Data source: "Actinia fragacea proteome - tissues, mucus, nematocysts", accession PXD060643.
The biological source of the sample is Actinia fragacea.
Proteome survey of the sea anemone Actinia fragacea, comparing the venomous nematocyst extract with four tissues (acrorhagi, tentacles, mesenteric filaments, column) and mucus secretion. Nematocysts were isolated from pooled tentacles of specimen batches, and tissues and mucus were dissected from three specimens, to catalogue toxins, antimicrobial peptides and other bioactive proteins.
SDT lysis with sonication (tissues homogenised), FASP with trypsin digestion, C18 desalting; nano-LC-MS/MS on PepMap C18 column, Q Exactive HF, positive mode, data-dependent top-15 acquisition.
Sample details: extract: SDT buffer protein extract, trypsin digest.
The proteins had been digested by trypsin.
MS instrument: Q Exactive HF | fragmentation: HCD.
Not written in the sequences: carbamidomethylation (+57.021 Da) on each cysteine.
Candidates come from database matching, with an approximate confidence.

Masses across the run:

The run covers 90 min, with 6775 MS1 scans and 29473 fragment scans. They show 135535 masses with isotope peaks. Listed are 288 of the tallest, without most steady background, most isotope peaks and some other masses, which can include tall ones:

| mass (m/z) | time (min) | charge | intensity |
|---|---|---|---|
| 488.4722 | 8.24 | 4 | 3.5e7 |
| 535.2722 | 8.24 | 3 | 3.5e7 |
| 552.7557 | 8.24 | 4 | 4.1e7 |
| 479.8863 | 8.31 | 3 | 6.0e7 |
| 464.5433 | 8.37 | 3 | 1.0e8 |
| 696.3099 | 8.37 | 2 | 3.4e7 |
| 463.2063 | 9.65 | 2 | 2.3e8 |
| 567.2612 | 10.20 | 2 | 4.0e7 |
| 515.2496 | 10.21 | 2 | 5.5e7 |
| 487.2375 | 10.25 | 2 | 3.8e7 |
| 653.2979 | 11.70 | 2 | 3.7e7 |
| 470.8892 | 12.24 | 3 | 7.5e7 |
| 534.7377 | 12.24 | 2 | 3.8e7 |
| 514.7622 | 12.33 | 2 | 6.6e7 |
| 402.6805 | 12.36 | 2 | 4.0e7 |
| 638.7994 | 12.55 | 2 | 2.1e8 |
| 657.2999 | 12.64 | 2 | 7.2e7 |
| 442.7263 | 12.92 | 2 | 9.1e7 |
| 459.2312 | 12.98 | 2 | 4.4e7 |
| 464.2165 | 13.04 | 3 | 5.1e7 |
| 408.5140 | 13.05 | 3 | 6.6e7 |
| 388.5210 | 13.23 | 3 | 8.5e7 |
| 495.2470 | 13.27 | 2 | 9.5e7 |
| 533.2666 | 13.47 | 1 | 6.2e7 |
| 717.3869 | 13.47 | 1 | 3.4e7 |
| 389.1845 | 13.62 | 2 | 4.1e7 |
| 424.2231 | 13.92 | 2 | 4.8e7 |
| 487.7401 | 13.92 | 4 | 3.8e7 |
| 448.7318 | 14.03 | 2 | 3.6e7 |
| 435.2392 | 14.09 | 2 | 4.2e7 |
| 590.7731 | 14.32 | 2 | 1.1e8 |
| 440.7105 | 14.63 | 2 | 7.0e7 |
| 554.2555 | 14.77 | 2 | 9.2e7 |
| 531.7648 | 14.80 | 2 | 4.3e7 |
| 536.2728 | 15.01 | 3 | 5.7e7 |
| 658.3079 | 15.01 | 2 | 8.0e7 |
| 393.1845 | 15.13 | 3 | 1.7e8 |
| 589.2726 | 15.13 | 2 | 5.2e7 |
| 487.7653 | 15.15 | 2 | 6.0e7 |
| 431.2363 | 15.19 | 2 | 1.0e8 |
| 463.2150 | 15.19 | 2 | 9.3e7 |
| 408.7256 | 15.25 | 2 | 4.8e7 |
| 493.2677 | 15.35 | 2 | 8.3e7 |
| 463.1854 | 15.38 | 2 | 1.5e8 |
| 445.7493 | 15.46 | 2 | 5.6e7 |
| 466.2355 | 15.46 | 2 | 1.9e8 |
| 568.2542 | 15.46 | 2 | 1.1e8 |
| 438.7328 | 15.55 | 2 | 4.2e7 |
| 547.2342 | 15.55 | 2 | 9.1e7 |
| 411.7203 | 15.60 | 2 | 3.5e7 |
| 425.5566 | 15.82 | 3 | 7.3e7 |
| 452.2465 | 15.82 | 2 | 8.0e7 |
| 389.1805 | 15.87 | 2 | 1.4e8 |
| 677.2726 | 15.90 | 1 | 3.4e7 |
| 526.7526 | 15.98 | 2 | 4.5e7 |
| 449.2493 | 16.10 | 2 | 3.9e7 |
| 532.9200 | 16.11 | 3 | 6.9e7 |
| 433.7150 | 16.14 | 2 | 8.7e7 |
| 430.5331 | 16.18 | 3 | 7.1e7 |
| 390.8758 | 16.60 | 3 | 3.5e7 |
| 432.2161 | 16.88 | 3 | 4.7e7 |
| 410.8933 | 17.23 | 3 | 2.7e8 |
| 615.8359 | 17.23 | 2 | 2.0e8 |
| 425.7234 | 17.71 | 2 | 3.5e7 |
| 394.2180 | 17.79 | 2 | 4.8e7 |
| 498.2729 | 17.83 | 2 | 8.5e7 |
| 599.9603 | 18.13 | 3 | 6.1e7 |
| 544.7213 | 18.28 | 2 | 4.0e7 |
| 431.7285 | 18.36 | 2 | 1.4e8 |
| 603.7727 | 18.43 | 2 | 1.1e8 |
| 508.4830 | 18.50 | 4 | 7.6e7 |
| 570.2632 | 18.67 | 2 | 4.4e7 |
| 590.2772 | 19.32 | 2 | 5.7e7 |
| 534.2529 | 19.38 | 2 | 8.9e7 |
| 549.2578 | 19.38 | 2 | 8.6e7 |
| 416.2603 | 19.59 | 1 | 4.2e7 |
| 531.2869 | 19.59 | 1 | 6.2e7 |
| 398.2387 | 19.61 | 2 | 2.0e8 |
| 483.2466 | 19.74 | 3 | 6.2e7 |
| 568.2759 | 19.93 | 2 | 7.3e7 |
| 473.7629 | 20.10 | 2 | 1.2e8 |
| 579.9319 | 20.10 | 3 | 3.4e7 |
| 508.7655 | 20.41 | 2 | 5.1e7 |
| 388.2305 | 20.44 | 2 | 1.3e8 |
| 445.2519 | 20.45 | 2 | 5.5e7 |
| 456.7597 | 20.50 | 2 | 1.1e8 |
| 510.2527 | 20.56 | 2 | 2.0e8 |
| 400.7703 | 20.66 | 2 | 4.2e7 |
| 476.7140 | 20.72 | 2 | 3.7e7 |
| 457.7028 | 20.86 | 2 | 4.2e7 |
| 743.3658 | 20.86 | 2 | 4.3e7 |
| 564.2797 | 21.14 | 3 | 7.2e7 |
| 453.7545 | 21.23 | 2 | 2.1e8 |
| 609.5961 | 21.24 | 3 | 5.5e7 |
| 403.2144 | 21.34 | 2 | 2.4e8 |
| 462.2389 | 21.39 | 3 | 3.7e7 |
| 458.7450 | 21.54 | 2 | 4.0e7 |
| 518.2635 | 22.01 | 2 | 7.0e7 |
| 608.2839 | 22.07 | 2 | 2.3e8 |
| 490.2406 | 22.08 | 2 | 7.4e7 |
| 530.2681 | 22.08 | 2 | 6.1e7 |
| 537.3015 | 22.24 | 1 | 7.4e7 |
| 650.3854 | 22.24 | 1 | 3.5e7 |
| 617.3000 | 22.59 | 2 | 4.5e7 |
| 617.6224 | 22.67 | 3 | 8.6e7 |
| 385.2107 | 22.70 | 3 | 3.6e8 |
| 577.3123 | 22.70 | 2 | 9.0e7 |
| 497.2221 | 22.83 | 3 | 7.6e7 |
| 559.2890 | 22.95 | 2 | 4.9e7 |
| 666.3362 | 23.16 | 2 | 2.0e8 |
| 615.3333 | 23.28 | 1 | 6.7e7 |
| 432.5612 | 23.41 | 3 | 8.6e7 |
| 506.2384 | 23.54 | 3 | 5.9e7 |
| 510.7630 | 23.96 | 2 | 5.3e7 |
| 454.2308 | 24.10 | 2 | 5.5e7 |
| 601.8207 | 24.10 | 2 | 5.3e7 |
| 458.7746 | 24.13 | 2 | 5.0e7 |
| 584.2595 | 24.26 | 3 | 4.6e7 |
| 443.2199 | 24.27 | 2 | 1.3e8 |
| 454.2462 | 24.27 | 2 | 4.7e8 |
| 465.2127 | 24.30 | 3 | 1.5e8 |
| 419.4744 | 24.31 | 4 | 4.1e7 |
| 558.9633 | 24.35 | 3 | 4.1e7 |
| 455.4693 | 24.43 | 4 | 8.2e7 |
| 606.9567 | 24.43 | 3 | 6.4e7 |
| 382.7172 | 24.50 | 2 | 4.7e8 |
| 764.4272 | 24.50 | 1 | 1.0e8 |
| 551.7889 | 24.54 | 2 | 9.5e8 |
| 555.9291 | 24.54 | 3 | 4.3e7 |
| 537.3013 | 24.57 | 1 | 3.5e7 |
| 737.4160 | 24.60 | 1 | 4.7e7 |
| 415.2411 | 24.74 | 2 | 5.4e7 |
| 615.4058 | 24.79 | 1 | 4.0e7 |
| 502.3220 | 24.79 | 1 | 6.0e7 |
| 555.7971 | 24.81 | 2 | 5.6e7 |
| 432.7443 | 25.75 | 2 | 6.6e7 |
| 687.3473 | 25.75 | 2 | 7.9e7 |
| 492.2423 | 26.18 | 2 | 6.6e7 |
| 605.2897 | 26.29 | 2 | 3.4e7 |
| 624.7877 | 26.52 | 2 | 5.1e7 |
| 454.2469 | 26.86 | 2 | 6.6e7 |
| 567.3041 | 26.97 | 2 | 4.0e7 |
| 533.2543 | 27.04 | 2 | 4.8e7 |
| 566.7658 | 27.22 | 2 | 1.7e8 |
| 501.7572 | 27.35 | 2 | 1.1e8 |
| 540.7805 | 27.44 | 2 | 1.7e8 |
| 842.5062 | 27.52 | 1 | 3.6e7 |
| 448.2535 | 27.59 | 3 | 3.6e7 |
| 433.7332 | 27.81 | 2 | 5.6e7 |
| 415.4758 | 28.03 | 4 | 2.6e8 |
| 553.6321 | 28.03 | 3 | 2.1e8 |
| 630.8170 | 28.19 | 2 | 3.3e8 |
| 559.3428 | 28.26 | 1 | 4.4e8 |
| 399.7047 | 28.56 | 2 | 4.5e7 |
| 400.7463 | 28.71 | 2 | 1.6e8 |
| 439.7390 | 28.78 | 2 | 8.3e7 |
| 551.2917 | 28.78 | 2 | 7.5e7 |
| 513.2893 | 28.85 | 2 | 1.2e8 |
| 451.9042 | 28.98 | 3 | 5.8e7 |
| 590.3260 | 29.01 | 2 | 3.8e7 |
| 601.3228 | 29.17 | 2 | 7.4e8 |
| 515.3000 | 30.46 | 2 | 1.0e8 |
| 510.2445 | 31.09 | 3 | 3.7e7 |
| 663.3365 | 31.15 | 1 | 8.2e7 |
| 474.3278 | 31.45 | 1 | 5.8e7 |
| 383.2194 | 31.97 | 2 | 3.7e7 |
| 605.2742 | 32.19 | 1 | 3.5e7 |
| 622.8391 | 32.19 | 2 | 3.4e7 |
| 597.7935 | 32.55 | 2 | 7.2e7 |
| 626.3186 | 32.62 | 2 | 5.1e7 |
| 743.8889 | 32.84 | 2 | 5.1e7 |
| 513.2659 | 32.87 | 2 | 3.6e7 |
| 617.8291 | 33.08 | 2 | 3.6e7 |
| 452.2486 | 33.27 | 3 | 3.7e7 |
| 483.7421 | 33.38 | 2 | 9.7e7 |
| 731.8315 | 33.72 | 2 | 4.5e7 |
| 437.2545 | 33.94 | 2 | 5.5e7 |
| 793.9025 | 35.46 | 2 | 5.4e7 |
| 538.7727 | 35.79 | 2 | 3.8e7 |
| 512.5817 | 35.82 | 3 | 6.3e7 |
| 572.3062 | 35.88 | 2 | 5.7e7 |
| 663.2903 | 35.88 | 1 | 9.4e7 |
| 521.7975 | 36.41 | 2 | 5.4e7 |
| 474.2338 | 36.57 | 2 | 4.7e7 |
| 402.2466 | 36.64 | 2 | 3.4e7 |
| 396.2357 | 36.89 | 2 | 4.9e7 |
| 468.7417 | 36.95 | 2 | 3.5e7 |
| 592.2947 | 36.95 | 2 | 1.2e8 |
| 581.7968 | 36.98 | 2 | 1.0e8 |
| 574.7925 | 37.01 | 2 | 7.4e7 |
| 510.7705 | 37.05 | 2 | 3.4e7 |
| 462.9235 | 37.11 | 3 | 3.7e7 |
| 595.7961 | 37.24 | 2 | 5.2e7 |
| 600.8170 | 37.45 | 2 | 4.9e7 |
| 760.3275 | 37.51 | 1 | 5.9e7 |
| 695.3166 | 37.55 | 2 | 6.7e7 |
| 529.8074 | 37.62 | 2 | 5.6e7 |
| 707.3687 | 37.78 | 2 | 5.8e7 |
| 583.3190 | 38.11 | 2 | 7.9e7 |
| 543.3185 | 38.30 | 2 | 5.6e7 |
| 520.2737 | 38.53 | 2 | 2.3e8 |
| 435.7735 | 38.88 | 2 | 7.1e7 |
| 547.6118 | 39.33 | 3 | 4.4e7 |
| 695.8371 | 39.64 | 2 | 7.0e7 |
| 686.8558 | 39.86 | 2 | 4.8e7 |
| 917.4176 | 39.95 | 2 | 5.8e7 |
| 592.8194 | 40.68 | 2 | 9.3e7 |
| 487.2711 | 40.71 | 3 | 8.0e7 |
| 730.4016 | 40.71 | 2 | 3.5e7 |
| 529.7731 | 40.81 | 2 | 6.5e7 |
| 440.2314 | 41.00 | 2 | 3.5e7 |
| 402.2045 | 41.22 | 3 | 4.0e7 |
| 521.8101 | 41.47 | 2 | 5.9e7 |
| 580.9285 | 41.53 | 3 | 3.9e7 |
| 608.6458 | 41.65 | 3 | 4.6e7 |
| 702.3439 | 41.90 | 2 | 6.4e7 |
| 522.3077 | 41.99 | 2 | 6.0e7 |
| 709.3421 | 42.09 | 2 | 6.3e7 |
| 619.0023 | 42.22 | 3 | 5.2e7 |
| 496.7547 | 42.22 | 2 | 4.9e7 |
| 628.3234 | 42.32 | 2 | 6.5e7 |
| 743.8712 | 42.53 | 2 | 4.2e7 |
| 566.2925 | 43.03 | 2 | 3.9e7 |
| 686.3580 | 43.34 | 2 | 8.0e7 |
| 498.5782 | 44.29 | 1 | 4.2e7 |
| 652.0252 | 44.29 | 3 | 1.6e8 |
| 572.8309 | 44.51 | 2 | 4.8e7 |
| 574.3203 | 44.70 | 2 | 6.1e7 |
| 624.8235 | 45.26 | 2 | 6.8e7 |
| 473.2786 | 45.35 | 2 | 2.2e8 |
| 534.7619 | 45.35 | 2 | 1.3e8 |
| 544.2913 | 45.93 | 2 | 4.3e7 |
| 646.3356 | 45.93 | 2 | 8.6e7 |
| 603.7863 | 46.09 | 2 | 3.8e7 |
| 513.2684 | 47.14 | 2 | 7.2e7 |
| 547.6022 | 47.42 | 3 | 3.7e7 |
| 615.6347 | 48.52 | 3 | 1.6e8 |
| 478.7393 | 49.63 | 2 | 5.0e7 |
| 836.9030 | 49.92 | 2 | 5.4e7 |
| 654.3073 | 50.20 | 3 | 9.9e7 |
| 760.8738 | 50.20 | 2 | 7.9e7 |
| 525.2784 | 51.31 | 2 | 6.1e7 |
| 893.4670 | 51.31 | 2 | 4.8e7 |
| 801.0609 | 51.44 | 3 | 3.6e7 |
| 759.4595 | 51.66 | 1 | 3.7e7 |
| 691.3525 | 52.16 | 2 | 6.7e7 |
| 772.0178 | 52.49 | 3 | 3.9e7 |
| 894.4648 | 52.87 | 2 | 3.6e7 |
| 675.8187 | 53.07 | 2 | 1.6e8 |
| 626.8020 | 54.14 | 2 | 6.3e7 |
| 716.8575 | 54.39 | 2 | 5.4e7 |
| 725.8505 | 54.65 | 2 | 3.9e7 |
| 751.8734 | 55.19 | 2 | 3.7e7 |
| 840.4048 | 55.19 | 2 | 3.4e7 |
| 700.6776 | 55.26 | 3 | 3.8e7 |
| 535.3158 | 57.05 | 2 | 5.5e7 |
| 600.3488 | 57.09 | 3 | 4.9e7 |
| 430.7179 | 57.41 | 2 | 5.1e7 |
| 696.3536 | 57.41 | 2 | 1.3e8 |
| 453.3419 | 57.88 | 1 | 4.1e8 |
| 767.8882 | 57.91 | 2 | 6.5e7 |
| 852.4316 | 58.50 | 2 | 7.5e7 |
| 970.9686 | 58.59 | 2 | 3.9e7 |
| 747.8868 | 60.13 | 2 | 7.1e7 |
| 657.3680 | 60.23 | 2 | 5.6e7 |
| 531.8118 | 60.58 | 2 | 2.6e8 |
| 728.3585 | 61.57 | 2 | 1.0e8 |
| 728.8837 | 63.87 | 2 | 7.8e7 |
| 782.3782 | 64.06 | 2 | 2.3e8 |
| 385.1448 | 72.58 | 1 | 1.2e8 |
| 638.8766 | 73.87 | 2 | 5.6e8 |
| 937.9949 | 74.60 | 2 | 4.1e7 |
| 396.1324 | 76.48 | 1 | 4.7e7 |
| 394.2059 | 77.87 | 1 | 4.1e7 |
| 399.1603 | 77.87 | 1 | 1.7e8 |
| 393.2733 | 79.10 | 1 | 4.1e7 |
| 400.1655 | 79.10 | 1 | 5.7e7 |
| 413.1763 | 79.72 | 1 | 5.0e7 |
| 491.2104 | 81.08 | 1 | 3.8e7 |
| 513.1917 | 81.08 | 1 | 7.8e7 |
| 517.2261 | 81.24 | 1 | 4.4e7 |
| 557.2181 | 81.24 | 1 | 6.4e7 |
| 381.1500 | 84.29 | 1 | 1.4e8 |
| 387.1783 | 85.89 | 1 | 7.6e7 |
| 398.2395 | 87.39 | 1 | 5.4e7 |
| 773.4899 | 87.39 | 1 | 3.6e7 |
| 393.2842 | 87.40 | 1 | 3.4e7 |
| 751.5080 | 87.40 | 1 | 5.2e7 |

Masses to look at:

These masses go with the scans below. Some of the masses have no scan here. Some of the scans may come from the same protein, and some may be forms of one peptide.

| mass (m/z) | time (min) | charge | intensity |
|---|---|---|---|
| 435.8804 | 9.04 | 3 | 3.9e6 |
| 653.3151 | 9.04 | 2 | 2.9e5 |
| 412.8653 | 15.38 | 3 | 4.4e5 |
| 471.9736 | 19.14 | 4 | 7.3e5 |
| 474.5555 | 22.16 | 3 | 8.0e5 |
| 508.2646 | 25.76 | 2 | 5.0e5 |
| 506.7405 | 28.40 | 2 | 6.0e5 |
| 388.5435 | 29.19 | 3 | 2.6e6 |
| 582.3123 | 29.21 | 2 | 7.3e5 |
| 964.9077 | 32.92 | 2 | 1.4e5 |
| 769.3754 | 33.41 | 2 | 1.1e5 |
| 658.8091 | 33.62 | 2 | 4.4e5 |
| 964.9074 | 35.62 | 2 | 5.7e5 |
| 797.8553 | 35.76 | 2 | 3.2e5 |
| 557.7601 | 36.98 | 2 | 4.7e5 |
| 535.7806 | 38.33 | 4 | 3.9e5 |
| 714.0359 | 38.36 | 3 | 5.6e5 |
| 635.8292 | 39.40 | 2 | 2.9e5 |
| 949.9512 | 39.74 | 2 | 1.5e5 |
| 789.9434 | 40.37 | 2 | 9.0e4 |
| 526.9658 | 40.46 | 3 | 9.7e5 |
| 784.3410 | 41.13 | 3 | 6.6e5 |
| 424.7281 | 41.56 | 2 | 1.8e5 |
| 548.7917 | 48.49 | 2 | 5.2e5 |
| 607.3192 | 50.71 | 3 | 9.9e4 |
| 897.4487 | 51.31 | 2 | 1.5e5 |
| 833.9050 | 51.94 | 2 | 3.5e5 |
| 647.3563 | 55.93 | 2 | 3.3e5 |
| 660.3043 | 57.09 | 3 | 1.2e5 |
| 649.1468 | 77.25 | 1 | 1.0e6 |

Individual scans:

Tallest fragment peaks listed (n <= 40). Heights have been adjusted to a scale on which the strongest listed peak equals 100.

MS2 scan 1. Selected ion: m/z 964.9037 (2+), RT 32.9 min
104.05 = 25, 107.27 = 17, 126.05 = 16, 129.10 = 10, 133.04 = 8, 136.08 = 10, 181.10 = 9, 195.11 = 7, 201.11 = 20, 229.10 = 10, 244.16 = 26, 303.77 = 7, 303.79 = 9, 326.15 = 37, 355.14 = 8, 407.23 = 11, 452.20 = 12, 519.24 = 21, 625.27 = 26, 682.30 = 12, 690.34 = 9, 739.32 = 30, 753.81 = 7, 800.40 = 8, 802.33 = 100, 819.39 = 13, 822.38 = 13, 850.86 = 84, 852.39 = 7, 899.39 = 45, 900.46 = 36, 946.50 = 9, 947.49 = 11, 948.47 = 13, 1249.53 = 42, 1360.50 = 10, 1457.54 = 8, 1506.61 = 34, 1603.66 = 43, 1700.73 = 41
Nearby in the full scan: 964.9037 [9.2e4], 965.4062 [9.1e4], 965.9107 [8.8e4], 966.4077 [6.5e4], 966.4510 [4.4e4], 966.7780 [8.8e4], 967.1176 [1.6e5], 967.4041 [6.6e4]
Potential peptides: {"MPPPPCPP[Oxidation]GCPSACYPK": "outside chance, 35%"}
Interpreted peaks: y14++ 802.33, y15++ 850.86, y16++ 899.39, y14 1603.66, y11 1249.53, y15 1700.73, b3 326.15, y13 1506.61, y11++ 625.27, y2 244.16, imm. M 104.05, a2 201.11, y7 822.38, internal PPPC 452.20, y3 407.23, imm. Y 136.08, y1-H2O 129.10, b2 229.10, imm. C(cam) 133.04, internal PPC 355.14, y13++ 753.81, internal PP 195.11

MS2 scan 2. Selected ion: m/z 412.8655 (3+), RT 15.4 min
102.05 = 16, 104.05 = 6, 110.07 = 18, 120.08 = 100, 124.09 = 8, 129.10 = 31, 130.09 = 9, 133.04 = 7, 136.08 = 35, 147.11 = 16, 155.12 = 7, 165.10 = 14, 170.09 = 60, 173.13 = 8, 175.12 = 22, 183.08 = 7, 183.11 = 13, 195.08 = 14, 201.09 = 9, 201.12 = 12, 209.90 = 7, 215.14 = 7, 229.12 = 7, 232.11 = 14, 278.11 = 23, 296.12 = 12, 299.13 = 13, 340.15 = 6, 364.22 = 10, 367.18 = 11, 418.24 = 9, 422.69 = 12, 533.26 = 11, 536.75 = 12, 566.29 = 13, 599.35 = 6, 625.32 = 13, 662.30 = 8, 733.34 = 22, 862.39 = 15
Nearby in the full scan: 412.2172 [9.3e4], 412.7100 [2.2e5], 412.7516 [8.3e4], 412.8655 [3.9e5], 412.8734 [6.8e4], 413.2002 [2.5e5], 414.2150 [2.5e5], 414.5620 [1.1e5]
Potential peptides: {"FQVEAEDKDR": "secure, 99%"}
Interpreted peaks: imm. F 120.08, y1 175.12, y6 733.34, imm. E 102.05, y7 862.39, y7-H2O++ 422.69, y9-NH3++ 536.75, y4 533.26, y6++ 367.18, y3 418.24

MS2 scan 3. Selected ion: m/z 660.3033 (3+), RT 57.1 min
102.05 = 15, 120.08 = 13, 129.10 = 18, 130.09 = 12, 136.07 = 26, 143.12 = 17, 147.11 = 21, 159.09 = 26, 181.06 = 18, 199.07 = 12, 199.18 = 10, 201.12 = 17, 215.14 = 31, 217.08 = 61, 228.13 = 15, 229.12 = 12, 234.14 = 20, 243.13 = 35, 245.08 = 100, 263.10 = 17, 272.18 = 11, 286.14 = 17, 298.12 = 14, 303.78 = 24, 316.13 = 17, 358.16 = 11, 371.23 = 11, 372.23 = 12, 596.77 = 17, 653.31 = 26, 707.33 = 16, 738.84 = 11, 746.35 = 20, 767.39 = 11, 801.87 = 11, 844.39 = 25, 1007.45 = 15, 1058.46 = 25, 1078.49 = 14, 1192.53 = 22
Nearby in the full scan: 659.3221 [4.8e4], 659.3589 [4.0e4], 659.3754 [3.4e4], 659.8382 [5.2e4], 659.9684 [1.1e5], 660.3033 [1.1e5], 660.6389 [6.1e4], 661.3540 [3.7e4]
Potential peptides: {"DEIEWLNAYHAECLSK selected as M+1": "secure, 99%"}
Interpreted peaks: b2 245.08, a2 217.08, internal EI 243.13, internal EI-CO 215.14, y11++ 653.31, imm. W 159.09, imm. Y 136.07, y7 844.39, y10 1192.53, y1 147.11, y2 234.14, y12++ 746.35, y1-H2O 129.10, internal EW 316.13, y10++ 596.77, internal LS 201.12, y6 707.33, internal LN 228.13, y8 1007.45, imm. E 102.05, y9 1078.49, internal EW-H2O 298.12, y1-NH3 130.09, y13-H2O++ 801.87, b3 358.16

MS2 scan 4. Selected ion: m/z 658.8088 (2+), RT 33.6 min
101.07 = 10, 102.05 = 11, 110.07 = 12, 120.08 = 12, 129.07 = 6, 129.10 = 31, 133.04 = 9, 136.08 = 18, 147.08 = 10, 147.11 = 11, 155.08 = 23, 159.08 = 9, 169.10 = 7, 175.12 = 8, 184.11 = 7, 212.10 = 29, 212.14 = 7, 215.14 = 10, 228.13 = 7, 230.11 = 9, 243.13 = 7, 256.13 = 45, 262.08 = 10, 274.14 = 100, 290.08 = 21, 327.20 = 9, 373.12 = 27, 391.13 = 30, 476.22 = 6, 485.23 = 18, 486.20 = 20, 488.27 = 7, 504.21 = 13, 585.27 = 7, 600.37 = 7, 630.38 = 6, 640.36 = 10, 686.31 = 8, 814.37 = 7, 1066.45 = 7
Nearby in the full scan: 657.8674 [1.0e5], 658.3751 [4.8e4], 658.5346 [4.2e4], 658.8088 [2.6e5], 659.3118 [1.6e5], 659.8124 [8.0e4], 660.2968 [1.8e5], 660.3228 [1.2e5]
Potential peptides: {"CETIVTQPNPGT": "probable, 90%"}
Interpreted peaks: y3 274.14, y3-H2O 256.13, b3 391.13, internal PN 212.10, b3-H2O 373.12, internal PG 155.08, b2 290.08, b4-H2O 486.20, y5 485.23, b4 504.21, y1-H2O 102.05, a2 262.08, internal TI 215.14, imm. Q 101.07, internal TQ 230.11, a1 133.04, y2-H2O 159.08, b6-H2O 686.31, b7-H2O 814.37, internal PN-CO 184.11, b5-H2O 585.27, a4 476.22

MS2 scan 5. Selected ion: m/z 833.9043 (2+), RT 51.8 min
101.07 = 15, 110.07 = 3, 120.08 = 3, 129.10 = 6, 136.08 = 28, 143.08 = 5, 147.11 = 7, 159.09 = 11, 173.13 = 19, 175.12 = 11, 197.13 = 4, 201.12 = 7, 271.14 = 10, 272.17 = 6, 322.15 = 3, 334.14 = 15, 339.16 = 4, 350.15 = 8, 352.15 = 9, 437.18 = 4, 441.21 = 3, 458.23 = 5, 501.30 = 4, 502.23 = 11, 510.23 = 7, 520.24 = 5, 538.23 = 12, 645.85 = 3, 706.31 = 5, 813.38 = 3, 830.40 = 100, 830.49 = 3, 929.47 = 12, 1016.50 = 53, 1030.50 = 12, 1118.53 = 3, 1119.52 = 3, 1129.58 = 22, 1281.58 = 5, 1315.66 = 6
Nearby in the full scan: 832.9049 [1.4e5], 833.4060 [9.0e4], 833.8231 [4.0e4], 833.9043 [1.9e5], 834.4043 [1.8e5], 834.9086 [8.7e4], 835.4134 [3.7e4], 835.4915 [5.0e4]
Potential peptides: {"TSYWISVPSSTPADR": "secure, 99%"}
Interpreted peaks: y8 830.40, y10 1016.50, imm. Y 136.08, y11 1129.58, internal IS-CO 173.13, b3-H2O 334.14, b4 538.23, y9 929.47, y1 175.12, imm. W 159.09, b3 352.15, internal YW 350.15, internal IS 201.12, a4 510.23, y12 1315.66, y4 458.23, internal VP 197.13, internal SYW 437.18, y4-NH3 441.21, internal YW-CO 322.15

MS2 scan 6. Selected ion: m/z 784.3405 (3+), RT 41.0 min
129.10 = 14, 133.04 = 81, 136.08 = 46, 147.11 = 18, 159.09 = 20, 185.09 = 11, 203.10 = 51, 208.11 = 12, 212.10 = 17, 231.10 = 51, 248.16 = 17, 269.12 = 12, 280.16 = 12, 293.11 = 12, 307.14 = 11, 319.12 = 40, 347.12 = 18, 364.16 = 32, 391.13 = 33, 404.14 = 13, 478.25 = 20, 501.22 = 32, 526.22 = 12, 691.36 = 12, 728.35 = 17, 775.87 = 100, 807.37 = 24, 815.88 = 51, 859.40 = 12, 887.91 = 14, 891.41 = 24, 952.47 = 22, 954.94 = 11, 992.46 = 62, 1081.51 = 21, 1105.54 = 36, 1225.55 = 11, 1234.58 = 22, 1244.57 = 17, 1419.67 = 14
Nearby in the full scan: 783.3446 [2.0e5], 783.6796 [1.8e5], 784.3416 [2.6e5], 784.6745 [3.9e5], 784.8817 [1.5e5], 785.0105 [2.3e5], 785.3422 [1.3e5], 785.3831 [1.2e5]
Potential peptides: {"TECWGSPNGQEITYNLHGCK": "secure, 99%"}
Interpreted peaks: imm. C(cam) 133.04, y8 992.46, a2 203.10, y14++ 815.88, b2 231.10, imm. Y 136.08, internal CW-CO 319.12, y9 1105.54, b3 391.13, y4 501.22, y3 364.16, y14-NH3++ 807.37, y7 891.41, y10 1234.58, imm. W 159.09, internal CW 347.12, y1 147.11, y6 728.35, internal PN 212.10, y12 1419.67, y16++ 887.91, y1-H2O 129.10, internal CWG 404.14, y15++ 859.40, internal PNGQE 526.22, internal PNG 269.12, internal SP 185.09, y2 307.14

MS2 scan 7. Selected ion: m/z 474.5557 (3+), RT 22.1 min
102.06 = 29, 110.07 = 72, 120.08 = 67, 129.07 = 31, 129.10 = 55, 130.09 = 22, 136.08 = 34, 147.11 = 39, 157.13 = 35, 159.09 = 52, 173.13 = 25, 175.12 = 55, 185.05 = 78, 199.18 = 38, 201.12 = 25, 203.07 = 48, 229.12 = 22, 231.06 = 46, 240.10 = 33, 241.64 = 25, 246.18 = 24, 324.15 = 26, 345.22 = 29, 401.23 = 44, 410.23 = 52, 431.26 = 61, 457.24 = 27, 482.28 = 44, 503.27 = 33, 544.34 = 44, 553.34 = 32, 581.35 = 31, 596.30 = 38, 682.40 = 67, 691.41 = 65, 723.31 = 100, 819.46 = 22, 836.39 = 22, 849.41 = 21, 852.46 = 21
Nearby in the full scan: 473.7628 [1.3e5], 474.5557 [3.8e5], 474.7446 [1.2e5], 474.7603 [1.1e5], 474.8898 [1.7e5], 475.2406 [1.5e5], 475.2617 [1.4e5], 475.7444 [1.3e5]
Potential peptides: {"DDGEWHTVHVAR": "secure, 99%"}
Interpreted peaks: imm. H 110.07, y6 682.40, y1 175.12, imm. W 159.09, y7++ 410.23, a2 203.07, b2 231.06, y4 482.28, y7-H2O++ 401.23, y10++ 596.30, y8++ 503.27, y5 581.35, y3 345.22, imm. E 102.06, internal WH 324.15, internal TV 201.12, y4++ 241.64, internal TV-CO 173.13, y7 819.46

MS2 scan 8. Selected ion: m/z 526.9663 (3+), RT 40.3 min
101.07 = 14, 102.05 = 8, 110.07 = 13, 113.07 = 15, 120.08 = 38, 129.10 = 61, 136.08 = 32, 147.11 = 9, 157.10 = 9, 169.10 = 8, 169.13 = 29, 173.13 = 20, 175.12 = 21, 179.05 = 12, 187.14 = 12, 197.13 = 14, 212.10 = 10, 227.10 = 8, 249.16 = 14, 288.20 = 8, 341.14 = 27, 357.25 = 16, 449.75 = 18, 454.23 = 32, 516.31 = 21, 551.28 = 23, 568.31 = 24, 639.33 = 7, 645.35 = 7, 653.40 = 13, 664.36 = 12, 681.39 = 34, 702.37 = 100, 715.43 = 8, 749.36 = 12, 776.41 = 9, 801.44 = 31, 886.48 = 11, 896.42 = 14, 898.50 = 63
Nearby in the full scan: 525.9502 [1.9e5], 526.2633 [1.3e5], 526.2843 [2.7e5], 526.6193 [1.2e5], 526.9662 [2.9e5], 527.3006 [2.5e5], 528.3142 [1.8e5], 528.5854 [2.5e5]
Potential peptides: {"KVPENLPVGEEVLR": "secure, 99%"}
Interpreted peaks: y6 702.37, y8 898.50, internal VG-CO 129.10, b6 681.39, internal PENL 454.23, y7 801.44, internal VP-CO 169.13, internal PEN 341.14, b5 568.31, b5-NH3 551.28, y1 175.12, y4 516.31, y8++ 449.75, internal VP 197.13, a6 653.40, b6-NH3 664.36, internal VG 157.10, y2 288.20, imm. E 102.05, internal PE 227.10, y5 645.35

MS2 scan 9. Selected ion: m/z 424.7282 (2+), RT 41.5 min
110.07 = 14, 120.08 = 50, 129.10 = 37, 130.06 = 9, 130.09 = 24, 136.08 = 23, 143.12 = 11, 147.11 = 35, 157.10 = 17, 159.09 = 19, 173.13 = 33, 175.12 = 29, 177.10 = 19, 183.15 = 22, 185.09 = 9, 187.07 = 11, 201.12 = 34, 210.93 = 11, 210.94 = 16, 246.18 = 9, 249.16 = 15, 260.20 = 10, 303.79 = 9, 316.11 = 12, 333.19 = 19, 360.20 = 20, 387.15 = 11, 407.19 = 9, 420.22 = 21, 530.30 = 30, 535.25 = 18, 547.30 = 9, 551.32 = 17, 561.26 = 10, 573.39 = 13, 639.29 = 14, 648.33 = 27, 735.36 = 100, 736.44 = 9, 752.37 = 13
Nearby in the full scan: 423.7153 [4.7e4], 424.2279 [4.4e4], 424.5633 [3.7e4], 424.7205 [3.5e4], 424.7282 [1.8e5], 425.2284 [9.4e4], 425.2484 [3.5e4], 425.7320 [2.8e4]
Potential peptides: {"ISLDSWK": "secure, 99%"}
Interpreted peaks: y6 735.36, y1-H2O 129.10, y1 147.11, b2 201.12, a2 173.13, y5 648.33, y1-NH3 130.09, y3 420.22, y2 333.19, imm. W 159.09, y4 535.25

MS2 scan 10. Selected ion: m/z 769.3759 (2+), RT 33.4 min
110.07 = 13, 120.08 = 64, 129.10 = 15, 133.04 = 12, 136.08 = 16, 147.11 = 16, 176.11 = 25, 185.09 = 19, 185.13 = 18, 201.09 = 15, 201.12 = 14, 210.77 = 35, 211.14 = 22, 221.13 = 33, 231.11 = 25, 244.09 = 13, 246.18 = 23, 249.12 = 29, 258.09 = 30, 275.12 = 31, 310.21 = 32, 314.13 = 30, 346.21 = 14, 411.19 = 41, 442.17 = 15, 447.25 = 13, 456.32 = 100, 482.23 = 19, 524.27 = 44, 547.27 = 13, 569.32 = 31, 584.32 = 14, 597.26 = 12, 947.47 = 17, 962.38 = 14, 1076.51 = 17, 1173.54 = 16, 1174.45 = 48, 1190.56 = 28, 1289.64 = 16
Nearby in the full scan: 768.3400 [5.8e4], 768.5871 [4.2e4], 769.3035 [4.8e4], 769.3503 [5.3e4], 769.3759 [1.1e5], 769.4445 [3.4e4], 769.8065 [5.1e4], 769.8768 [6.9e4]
Potential peptides: {"FTVNENTGDITAQK": "secure, 99%"}
Interpreted peaks: imm. F 120.08, a2 221.13, b2 249.12, y11 1190.56, b2-H2O 231.11, y10 1076.51, y9 947.47, y12 1289.64, y11-NH3 1173.54, y1 147.11, y1-H2O 129.10, y3 346.21, y4 447.25

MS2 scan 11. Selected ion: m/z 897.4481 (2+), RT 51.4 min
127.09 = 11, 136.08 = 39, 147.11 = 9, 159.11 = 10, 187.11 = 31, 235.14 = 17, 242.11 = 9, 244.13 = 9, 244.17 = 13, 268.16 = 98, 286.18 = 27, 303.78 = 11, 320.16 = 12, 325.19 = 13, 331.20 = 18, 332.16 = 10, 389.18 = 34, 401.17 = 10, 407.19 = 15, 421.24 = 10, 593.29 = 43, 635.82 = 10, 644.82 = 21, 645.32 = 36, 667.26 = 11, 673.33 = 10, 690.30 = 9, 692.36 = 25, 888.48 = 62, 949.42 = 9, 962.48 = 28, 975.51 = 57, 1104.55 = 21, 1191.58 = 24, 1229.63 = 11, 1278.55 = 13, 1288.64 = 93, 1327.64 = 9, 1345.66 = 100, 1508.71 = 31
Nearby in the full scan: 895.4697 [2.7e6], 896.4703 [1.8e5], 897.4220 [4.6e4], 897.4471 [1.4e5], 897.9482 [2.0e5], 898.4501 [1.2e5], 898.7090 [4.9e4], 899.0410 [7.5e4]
Potential peptides: {"VSVYGPSESPVVFDSPK": "secure, 99%"}
Interpreted peaks: y13 1345.66, b3-H2O 268.16, y12 1288.64, y8 888.48, y9 975.51, y5 593.29, imm. Y 136.08, internal PVVFDS 645.32, b2 187.11, y14 1508.71, b3 286.18, y6 692.36, y11 1191.58, y10 1104.55, y12++ 644.82, y3 331.20, internal SVYG 407.19, y2 244.17, internal VYG 320.16, y12-H2O++ 635.82, internal PSES 401.17, y13++ 673.33, a2 159.11, y1 147.11, y13-H2O 1327.64, internal GPS 242.11

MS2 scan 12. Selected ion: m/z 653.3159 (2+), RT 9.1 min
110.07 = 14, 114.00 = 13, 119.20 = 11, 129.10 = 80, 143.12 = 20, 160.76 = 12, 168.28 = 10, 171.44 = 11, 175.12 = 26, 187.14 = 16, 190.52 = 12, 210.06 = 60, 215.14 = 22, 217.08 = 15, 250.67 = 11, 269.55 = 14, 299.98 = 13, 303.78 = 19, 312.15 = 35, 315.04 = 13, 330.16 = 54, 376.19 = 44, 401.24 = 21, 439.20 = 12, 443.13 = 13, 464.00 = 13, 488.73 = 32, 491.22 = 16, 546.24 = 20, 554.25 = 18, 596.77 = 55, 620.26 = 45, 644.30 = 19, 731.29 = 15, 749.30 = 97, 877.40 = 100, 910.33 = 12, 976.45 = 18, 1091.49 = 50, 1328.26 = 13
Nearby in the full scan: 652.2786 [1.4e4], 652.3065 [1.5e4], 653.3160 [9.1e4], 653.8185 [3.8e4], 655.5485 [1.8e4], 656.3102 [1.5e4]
Potential peptides: {"ITDVKEEDSNR": "secure, 99%"}
Interpreted peaks: y7 877.40, y6 749.30, y10++ 596.77, b3 330.16, y9 1091.49, y5 620.26, y3 376.19, b3-H2O 312.15, y8++ 488.73, y1 175.12, b2 215.14, y9++ 546.24, y8 976.45, y4 491.22, a2 187.14, internal TD 217.08, y6-H2O 731.29, y7++ 439.20

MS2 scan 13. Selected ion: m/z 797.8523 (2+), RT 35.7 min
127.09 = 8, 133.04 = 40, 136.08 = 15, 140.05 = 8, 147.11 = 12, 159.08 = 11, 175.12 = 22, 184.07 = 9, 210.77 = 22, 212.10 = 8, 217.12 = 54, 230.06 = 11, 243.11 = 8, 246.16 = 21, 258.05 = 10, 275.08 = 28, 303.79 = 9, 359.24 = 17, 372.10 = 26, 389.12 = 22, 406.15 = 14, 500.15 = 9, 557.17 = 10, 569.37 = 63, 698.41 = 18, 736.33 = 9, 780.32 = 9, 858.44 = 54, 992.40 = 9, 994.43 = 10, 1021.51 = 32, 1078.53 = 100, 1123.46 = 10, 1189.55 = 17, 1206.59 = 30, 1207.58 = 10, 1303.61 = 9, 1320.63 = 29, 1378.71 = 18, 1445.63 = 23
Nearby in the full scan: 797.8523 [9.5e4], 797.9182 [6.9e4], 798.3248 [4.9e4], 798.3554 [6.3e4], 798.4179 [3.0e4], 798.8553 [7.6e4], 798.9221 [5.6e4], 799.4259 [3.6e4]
Potential peptides: {"CNNQGYCEPLLAR": "probable, 90%"}
Interpreted peaks: y9 1078.53, y5 569.37, y7 858.44, a1 133.04, y8 1021.51, y10 1206.59, y11 1320.63, b2 275.08, b3-NH3 372.10, y1 175.12, b3 389.12, y2 246.16, y6 698.41, y3 359.24, y10-NH3 1189.55, imm. Y 136.08, b2-NH3 258.05, b5-NH3 557.17, b4-NH3 500.15, y11-NH3 1303.61, internal NQ 243.11

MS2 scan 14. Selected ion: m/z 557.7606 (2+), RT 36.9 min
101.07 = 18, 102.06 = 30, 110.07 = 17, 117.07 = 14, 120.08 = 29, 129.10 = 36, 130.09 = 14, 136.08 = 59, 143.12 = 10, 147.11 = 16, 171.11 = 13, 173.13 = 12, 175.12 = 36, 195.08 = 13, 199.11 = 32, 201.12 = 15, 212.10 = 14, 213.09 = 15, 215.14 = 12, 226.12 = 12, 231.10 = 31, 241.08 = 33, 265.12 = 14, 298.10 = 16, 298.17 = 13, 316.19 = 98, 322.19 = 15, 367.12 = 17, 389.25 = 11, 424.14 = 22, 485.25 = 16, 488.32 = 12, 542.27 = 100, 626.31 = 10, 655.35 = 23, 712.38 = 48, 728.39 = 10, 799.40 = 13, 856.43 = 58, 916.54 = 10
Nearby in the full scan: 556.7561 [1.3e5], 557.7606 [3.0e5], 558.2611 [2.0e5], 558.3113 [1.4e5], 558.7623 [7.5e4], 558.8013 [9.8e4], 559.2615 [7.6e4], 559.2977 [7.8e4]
Potential peptides: {"EEGSGLGYFR": "secure, 99%"}
Interpreted peaks: y4 542.27, imm. Y 136.08, y8 856.43, y6 712.38, y1 175.12, b2-H2O 241.08, a2 231.10, a1 102.06, imm. F 120.08, y5 655.35, b3-H2O 298.10, y3 485.25, y2 322.19, internal GL 171.11, y7 799.40, internal GL-CO 143.12

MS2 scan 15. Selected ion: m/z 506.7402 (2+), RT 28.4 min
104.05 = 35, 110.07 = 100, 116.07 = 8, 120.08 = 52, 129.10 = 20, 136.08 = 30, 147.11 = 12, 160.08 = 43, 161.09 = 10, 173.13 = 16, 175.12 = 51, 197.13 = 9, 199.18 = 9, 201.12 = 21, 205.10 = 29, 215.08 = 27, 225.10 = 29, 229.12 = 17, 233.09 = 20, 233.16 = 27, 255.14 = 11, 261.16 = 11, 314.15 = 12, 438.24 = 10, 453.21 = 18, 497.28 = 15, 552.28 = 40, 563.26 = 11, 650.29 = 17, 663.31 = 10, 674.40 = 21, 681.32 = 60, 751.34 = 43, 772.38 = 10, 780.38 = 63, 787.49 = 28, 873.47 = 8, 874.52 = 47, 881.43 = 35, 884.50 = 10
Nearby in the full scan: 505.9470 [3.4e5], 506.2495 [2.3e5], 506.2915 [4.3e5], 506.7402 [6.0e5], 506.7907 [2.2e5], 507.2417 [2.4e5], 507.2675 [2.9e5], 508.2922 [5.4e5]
Potential peptides: {"MTVEVYDR": "secure, 99%"}
Interpreted peaks: y6 780.38, y5 681.32, y1 175.12, y4 552.28, imm. M 104.05, y7 881.43, imm. Y 136.08, a2 205.10, b2-H2O 215.08, internal TV 201.12, b2 233.09, y3 453.21, internal VE 229.12, internal TV-CO 173.13, b3-H2O 314.15, y5-H2O 663.31

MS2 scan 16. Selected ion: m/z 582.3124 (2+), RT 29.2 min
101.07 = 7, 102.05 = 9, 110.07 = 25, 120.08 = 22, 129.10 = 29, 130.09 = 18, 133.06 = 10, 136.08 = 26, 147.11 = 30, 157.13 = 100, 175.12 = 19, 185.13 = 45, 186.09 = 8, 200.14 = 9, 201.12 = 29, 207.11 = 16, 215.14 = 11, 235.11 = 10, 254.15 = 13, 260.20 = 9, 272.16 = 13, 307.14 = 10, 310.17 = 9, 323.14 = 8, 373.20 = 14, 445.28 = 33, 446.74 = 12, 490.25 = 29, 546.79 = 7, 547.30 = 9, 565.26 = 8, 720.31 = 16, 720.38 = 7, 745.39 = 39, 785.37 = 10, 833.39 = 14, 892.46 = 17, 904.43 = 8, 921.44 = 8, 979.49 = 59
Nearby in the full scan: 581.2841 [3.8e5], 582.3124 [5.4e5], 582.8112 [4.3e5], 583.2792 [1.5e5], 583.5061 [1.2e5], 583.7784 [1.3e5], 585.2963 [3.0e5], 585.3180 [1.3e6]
Potential peptides: {"ALSFYHGQIK": "secure, 99%"}
Interpreted peaks: a2 157.13, y8 979.49, b2 185.13, y6 745.39, y4 445.28, y1 147.11, y1-H2O 129.10, y8++ 490.25, internal LS 201.12, imm. Y 136.08, imm. H 110.07, imm. F 120.08, y1-NH3 130.09, y7 892.46, internal SF-CO 207.11, y6++ 373.20, b3 272.16, b3-H2O 254.15, y7++ 446.74, internal SF 235.11, y2 260.20, y9++ 13C 547.30, internal HGQ 323.14, b8 904.43, internal GQ 186.09, y9++ 546.79, imm. Q 101.07

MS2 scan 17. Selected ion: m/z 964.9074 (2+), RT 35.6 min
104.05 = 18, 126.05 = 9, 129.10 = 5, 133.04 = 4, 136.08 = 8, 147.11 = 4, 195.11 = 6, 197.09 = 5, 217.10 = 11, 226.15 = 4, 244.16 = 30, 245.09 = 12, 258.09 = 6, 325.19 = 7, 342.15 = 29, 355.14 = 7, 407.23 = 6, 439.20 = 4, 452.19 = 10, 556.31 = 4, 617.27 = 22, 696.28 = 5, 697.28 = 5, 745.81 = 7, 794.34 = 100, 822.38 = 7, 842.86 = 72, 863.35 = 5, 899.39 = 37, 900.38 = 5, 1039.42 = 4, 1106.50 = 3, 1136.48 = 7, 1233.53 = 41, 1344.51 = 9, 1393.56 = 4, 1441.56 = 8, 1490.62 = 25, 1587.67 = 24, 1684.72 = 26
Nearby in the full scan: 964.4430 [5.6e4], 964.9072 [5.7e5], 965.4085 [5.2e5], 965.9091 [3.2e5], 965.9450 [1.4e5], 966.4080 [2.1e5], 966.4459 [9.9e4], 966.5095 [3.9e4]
Potential peptides: {"M[Oxidation]PPPPCPPGCPSACYPK": "probable, 95%", "MP[Oxidation]PPPCPPGCPSACYPK": "outside chance, 5%"}
The site of the modification is ambiguous.
Interpreted peaks, taking the likeliest candidate: y14++ 794.34, y15++ 842.86, y11 1233.53, y2 244.16, b3 342.15, y15 1684.72, y13 1490.62, y14 1587.67, y11++ 617.27, imm. M 104.05, b2 245.09, a2 217.10, internal PPPC 452.19, imm. Y 136.08, y13++ 745.81, y10 1136.48, y7 822.38, internal PPC 355.14, y3 407.23, internal PC 258.09, internal PP 195.11, y12++ 697.28, y1-H2O 129.10, b6 696.28, b4 439.20, y2-H2O 226.15, y9 1039.42, imm. C(cam) 133.04, y12 1393.56, y1 147.11

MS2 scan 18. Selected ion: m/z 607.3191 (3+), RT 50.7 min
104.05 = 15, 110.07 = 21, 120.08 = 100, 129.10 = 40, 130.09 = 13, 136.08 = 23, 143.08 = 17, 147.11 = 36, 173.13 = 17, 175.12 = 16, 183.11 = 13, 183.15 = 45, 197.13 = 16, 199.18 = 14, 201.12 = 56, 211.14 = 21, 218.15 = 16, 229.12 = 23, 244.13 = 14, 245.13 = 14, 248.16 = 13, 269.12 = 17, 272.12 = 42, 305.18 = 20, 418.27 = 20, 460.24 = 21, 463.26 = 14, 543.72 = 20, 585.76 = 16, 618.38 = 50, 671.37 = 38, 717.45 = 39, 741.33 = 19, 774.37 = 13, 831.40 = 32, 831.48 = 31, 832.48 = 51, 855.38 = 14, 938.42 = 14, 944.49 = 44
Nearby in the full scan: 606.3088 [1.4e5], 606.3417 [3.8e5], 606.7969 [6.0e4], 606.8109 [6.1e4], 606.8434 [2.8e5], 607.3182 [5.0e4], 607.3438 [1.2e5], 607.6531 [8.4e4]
Potential peptides: {"VPEQSAENTFVTVISAK": "secure, 99%"}
Interpreted peaks: imm. F 120.08, y2-NH3 201.12, y6 618.38, y1-H2O 129.10, y7 717.45, y1 147.11, y3 305.18, y4 418.27, b7 741.33, b2 197.13, y2 218.15, b8 855.38, b9-H2O 938.42, y1-NH3 130.09

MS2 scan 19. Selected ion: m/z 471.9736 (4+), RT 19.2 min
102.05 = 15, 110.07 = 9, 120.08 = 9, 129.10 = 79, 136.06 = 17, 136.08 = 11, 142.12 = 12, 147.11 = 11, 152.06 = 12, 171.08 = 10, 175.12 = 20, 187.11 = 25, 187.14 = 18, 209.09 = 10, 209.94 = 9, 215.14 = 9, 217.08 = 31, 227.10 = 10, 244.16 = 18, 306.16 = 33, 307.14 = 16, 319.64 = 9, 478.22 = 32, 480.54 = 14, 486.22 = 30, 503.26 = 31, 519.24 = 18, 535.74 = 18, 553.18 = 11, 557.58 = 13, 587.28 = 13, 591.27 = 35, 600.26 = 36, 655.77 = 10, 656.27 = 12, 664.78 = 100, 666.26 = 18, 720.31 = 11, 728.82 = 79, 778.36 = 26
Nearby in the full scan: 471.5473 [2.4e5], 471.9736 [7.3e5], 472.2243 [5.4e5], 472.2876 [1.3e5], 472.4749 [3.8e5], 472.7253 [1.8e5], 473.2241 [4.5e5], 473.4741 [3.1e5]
Compared with scan 12, the neutral mass is about 579.25 Da heavier. Shared peaks include that scan's b2 and y1. Shifted by that mass, divided by the ion's charge: that scan's y7++ to 728.82 (y11++ here), y8++ to 778.36 (y12++ here).
Potential peptides: {"ITDVKEEDSNRYEMR": "secure, 99%"}
Interpreted peaks: y10++ 664.78, y11++ 728.82, y9++ 600.26, y14+++ 591.27, y2 306.16, y7++ 478.22, internal TD 217.08, y11+++ 486.22, y12++ 778.36, y1 175.12, a2 187.14, y12+++ 519.24, y8++ 535.74, imm. E 102.05, y13+++ 557.58, y10-H2O++ 13C 656.27, y11-NH3++ 720.31, imm. Y 136.08, y10-H2O++ 655.77, b2 215.14

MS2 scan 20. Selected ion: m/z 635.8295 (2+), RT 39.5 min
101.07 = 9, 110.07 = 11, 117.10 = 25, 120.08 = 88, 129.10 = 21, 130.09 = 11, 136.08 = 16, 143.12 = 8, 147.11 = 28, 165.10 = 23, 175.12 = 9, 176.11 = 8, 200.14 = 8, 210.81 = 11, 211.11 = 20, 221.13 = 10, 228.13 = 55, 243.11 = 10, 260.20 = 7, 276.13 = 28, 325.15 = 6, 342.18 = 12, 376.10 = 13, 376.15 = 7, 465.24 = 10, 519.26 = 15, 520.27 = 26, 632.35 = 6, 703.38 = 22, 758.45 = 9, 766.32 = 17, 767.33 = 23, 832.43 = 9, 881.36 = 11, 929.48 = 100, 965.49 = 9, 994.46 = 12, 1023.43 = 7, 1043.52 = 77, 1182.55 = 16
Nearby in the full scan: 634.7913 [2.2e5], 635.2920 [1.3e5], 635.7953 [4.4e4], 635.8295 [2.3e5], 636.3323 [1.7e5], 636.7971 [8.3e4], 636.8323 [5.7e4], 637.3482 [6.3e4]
Potential peptides: {"VQNPEALTWGR": "secure, 99%"}
Interpreted peaks: y8 929.48, y9 1043.52, b2 228.13, y6 703.38, b2-NH3 211.11, y4 519.26, b3 342.18, y8++ 465.24, internal QN 243.11, y7 832.43, imm. Q 101.07, y1 175.12, a2 200.14, b3-NH3 325.15, y5 632.35

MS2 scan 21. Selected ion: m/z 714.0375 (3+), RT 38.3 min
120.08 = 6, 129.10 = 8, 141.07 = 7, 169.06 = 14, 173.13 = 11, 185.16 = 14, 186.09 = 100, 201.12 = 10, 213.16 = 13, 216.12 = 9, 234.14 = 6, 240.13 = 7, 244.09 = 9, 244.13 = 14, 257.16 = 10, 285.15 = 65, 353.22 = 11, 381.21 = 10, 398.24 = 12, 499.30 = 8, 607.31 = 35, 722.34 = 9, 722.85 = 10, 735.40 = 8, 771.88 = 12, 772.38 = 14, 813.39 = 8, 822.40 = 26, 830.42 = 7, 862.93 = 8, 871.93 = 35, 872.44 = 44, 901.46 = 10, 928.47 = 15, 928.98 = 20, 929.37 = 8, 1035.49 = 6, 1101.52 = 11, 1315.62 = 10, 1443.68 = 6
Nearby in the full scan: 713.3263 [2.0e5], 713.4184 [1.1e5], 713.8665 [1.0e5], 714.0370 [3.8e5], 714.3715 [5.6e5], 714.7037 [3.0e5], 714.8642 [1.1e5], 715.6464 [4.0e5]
Potential peptides: {"ANVIVTVQDVNDHKPEFSK": "secure, 99%"}
Interpreted peaks: b2 186.09, b3 285.15, y15++ 13C 872.44, y5 607.31, y15++ 871.93, y14++ 822.40, y16++ 13C 928.98, y16++ 928.47, internal VI-CO 185.16, b2-NH3 169.06, y13++ 13C 772.38, internal VI 213.16, y13++ 771.88, b4 398.24, internal VT-CO 173.13, y9 1101.52, internal VT 201.12, y12++ 13C 722.85, y11 1315.62, y3 381.21, a3 257.16, internal QD 244.09, y12++ 722.34, y15-H2O++ 862.93, y14-H2O++ 813.39, y6 735.40, y1-H2O 129.10, y2 234.14, y12 1443.68, imm. F 120.08

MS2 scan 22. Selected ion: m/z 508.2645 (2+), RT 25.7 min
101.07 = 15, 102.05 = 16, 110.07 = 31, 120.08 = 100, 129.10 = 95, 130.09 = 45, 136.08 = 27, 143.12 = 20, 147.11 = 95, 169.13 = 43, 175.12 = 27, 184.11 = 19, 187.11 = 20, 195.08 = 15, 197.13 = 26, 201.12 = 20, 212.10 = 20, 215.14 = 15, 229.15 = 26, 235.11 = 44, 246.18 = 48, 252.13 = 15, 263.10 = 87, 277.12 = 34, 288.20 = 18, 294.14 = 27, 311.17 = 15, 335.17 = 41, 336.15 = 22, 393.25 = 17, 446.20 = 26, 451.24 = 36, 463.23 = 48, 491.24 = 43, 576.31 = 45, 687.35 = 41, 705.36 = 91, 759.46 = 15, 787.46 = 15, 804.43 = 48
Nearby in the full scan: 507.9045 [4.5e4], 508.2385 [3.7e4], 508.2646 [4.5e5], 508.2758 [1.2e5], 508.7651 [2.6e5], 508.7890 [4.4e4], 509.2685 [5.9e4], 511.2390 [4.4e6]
Potential peptides: {"NPVEIQGMK": "secure, 99%"}
Interpreted peaks: y1-H2O 129.10, y1 147.11, y6 705.36, y7 804.43, y4 463.23, y1-NH3 130.09, y5 576.31, internal PV-CO 169.13, y3 335.17, y6-H2O 687.35, y8++ 451.24, b3-NH3 294.14, internal PV 197.13, y4-NH3 446.20, b2 212.10, a2 184.11, imm. E 102.05, b2-NH3 195.08, b3 311.17, imm. Q 101.07

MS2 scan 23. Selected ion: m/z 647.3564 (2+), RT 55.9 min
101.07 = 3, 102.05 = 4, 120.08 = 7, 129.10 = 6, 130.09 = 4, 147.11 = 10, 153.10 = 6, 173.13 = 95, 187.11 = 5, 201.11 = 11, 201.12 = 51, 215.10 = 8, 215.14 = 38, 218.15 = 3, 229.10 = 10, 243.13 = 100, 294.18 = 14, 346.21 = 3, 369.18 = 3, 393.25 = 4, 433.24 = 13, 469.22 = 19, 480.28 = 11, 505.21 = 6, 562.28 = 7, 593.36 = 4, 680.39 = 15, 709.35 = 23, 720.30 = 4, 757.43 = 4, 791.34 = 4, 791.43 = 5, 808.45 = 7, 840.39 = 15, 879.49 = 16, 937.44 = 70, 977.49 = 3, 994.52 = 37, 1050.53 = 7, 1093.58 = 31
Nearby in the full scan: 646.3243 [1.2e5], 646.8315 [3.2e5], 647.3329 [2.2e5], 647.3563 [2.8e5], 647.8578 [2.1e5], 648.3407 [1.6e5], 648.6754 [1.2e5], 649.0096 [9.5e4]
Potential peptides: {"SIVDAQSLSVFK": "secure, 99%"}
Interpreted peaks: a2 173.13, b2 201.12, y9 994.52, y10 1093.58, y8 879.49, y6 680.39, y2 294.18, y4 480.28, y1 147.11, internal VD 215.10, y7 808.45, imm. F 120.08, y1-H2O 129.10, internal SV 187.11, y7-NH3 791.43, y3 393.25, y1-NH3 130.09, y5 593.36, imm. Q 101.07, y9-NH3 977.49

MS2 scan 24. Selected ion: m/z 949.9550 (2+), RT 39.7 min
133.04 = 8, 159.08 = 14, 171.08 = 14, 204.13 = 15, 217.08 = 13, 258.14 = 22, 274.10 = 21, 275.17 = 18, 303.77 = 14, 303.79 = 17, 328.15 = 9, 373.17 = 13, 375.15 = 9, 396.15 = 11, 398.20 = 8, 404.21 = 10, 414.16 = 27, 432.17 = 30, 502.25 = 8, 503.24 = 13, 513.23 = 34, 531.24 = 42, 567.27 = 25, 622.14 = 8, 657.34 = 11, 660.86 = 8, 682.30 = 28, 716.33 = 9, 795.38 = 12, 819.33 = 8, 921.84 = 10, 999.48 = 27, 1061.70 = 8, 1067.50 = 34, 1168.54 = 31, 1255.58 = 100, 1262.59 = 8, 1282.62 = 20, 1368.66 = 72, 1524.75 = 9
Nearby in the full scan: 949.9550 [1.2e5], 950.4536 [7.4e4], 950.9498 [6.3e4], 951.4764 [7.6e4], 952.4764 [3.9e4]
Potential peptides: {"SADTGVISTGSQIDYEAGK": "secure, 99%"}
Interpreted peaks: y12 1255.58, y13 1368.66, b6 531.24, b6-H2O 513.23, y10 1067.50, y11 1168.54, b5 432.17, y6 682.30, b5-H2O 414.16, y5 567.27, y3-NH3 258.14, b3 274.10, y3 275.17, y2 204.13, b2 159.08, internal DTGV 373.17, a6 503.24, internal DT 217.08, y7 795.38, y4 404.21, b4 375.15, y15 1524.75

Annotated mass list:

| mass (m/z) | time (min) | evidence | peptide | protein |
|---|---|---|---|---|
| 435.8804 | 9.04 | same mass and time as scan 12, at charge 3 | ITDVKEEDSNR | Uncharacterized protein LOC116286621 (A0A6P8GZW3) |
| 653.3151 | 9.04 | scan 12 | ITDVKEEDSNR | Uncharacterized protein LOC116286621 (A0A6P8GZW3) |
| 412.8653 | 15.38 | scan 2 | FQVEAEDKDR | Protocadherin-like protein (A0A6P8IZC5) |
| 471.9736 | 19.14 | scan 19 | ITDVKEEDSNRYEMR | Uncharacterized protein LOC116286621 (A0A6P8GZW3) |
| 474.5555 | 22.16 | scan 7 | DDGEWHTVHVAR | Protocadherin-like protein (A0A6P8IZC5) |
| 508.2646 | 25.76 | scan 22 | NPVEIQGMK | Xaa-Pro aminopeptidase 1-like isoform X1 (A0A6P8I7U4) |
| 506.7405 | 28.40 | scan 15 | MTVEVYDR | Protocadherin-like protein (A0A6P8IZC5) |
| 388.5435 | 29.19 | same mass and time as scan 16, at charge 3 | ALSFYHGQIK | Uncharacterized protein LOC116286621 (A0A6P8GZW3) |
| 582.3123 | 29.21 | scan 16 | ALSFYHGQIK | Uncharacterized protein LOC116286621 (A0A6P8GZW3) |
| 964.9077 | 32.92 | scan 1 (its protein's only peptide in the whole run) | MPPPPCPP[Oxidation]GCPSACYPK (only a guess) | Leucine-rich repeat extensin-like protein 3 (A0A6P8I6N5), if the peptide is right (rests on one peptide) |
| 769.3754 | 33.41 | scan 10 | FTVNENTGDITAQK | Protocadherin-like protein (A0A6P8IZC5) |
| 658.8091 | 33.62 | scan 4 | CETIVTQPNPGT | Protocadherin-like protein (A0A6P8IZC5) |
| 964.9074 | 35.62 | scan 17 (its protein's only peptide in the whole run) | M[Oxidation]PPPPCPPGCPSACYPK (site uncertain) | Leucine-rich repeat extensin-like protein 3 (A0A6P8I6N5) (rests on one peptide) |
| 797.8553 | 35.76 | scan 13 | CNNQGYCEPLLAR | Protocadherin-like protein (A0A6P8IZC5) |
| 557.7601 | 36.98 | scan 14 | EEGSGLGYFR | Protocadherin-like protein (A0A6P8IZC5) |
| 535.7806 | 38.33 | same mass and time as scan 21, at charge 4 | ANVIVTVQDVNDHKPEFSK | Protocadherin-like protein (A0A6P8IZC5) |
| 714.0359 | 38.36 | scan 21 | ANVIVTVQDVNDHKPEFSK | Protocadherin-like protein (A0A6P8IZC5) |
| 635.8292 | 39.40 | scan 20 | VQNPEALTWGR | Xaa-Pro aminopeptidase 1-like isoform X1 (A0A6P8I7U4) |
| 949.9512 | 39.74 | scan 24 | SADTGVISTGSQIDYEAGK | Protocadherin-like protein (A0A6P8IZC5) |
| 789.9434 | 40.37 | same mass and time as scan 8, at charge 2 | KVPENLPVGEEVLR | Protocadherin-like protein (A0A6P8IZC5) |
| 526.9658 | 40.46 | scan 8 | KVPENLPVGEEVLR | Protocadherin-like protein (A0A6P8IZC5) |
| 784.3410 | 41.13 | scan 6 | TECWGSPNGQEITYNLHGCK | Uncharacterized protein LOC116286621 (A0A6P8GZW3) |
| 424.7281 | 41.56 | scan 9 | ISLDSWK | Xaa-Pro aminopeptidase 1-like isoform X1 (A0A6P8I7U4) |
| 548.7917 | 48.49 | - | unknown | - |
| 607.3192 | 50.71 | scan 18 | VPEQSAENTFVTVISAK | Protocadherin-like protein (A0A6P8IZC5) |
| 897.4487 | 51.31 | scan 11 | VSVYGPSESPVVFDSPK | Protocadherin-like protein (A0A6P8IZC5) |
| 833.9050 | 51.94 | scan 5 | TSYWISVPSSTPADR | Protocadherin-like protein (A0A6P8IZC5) |
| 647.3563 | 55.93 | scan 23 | SIVDAQSLSVFK | Protocadherin-like protein (A0A6P8IZC5) |
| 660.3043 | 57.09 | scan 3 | DEIEWLNAYHAECLSK selected as M+1 | Xaa-Pro aminopeptidase 1-like isoform X1 (A0A6P8I7U4) |
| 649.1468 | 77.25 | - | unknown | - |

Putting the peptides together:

- Scans 2, 4, 5, 7, 8, 10, 11, 13, 14, 15, 18, 21, 23 and 24: 14 peptides of Protocadherin-like protein (LOC116305383, A0A6P8IZC5, Actinia tenebrosa). These scans cover residues 508-517, 582-598, 864-897, 970-986, 2247-2256, 2265-2276, 2497-2515, 3043-3050, 3085-3098, 3343-3356, 3688-3699, 3808-3820 and 4147-4158 of its 4373 residues.
- Scans 3, 9, 20 and 22: 4 peptides of Xaa-Pro aminopeptidase 1-like isoform X1 (LOC116296816, A0A6P8I7U4, Actinia tenebrosa). These scans cover residues 126-132, 323-331, 503-513 and 588-603 of its 627 residues.
- Scans 6, 12, 16 and 19: 4 peptides of Uncharacterized protein LOC116286621 (LOC116286621, A0A6P8GZW3, Actinia tenebrosa). These scans cover residues 110-124, 160-169 and 202-221 of its 279 residues.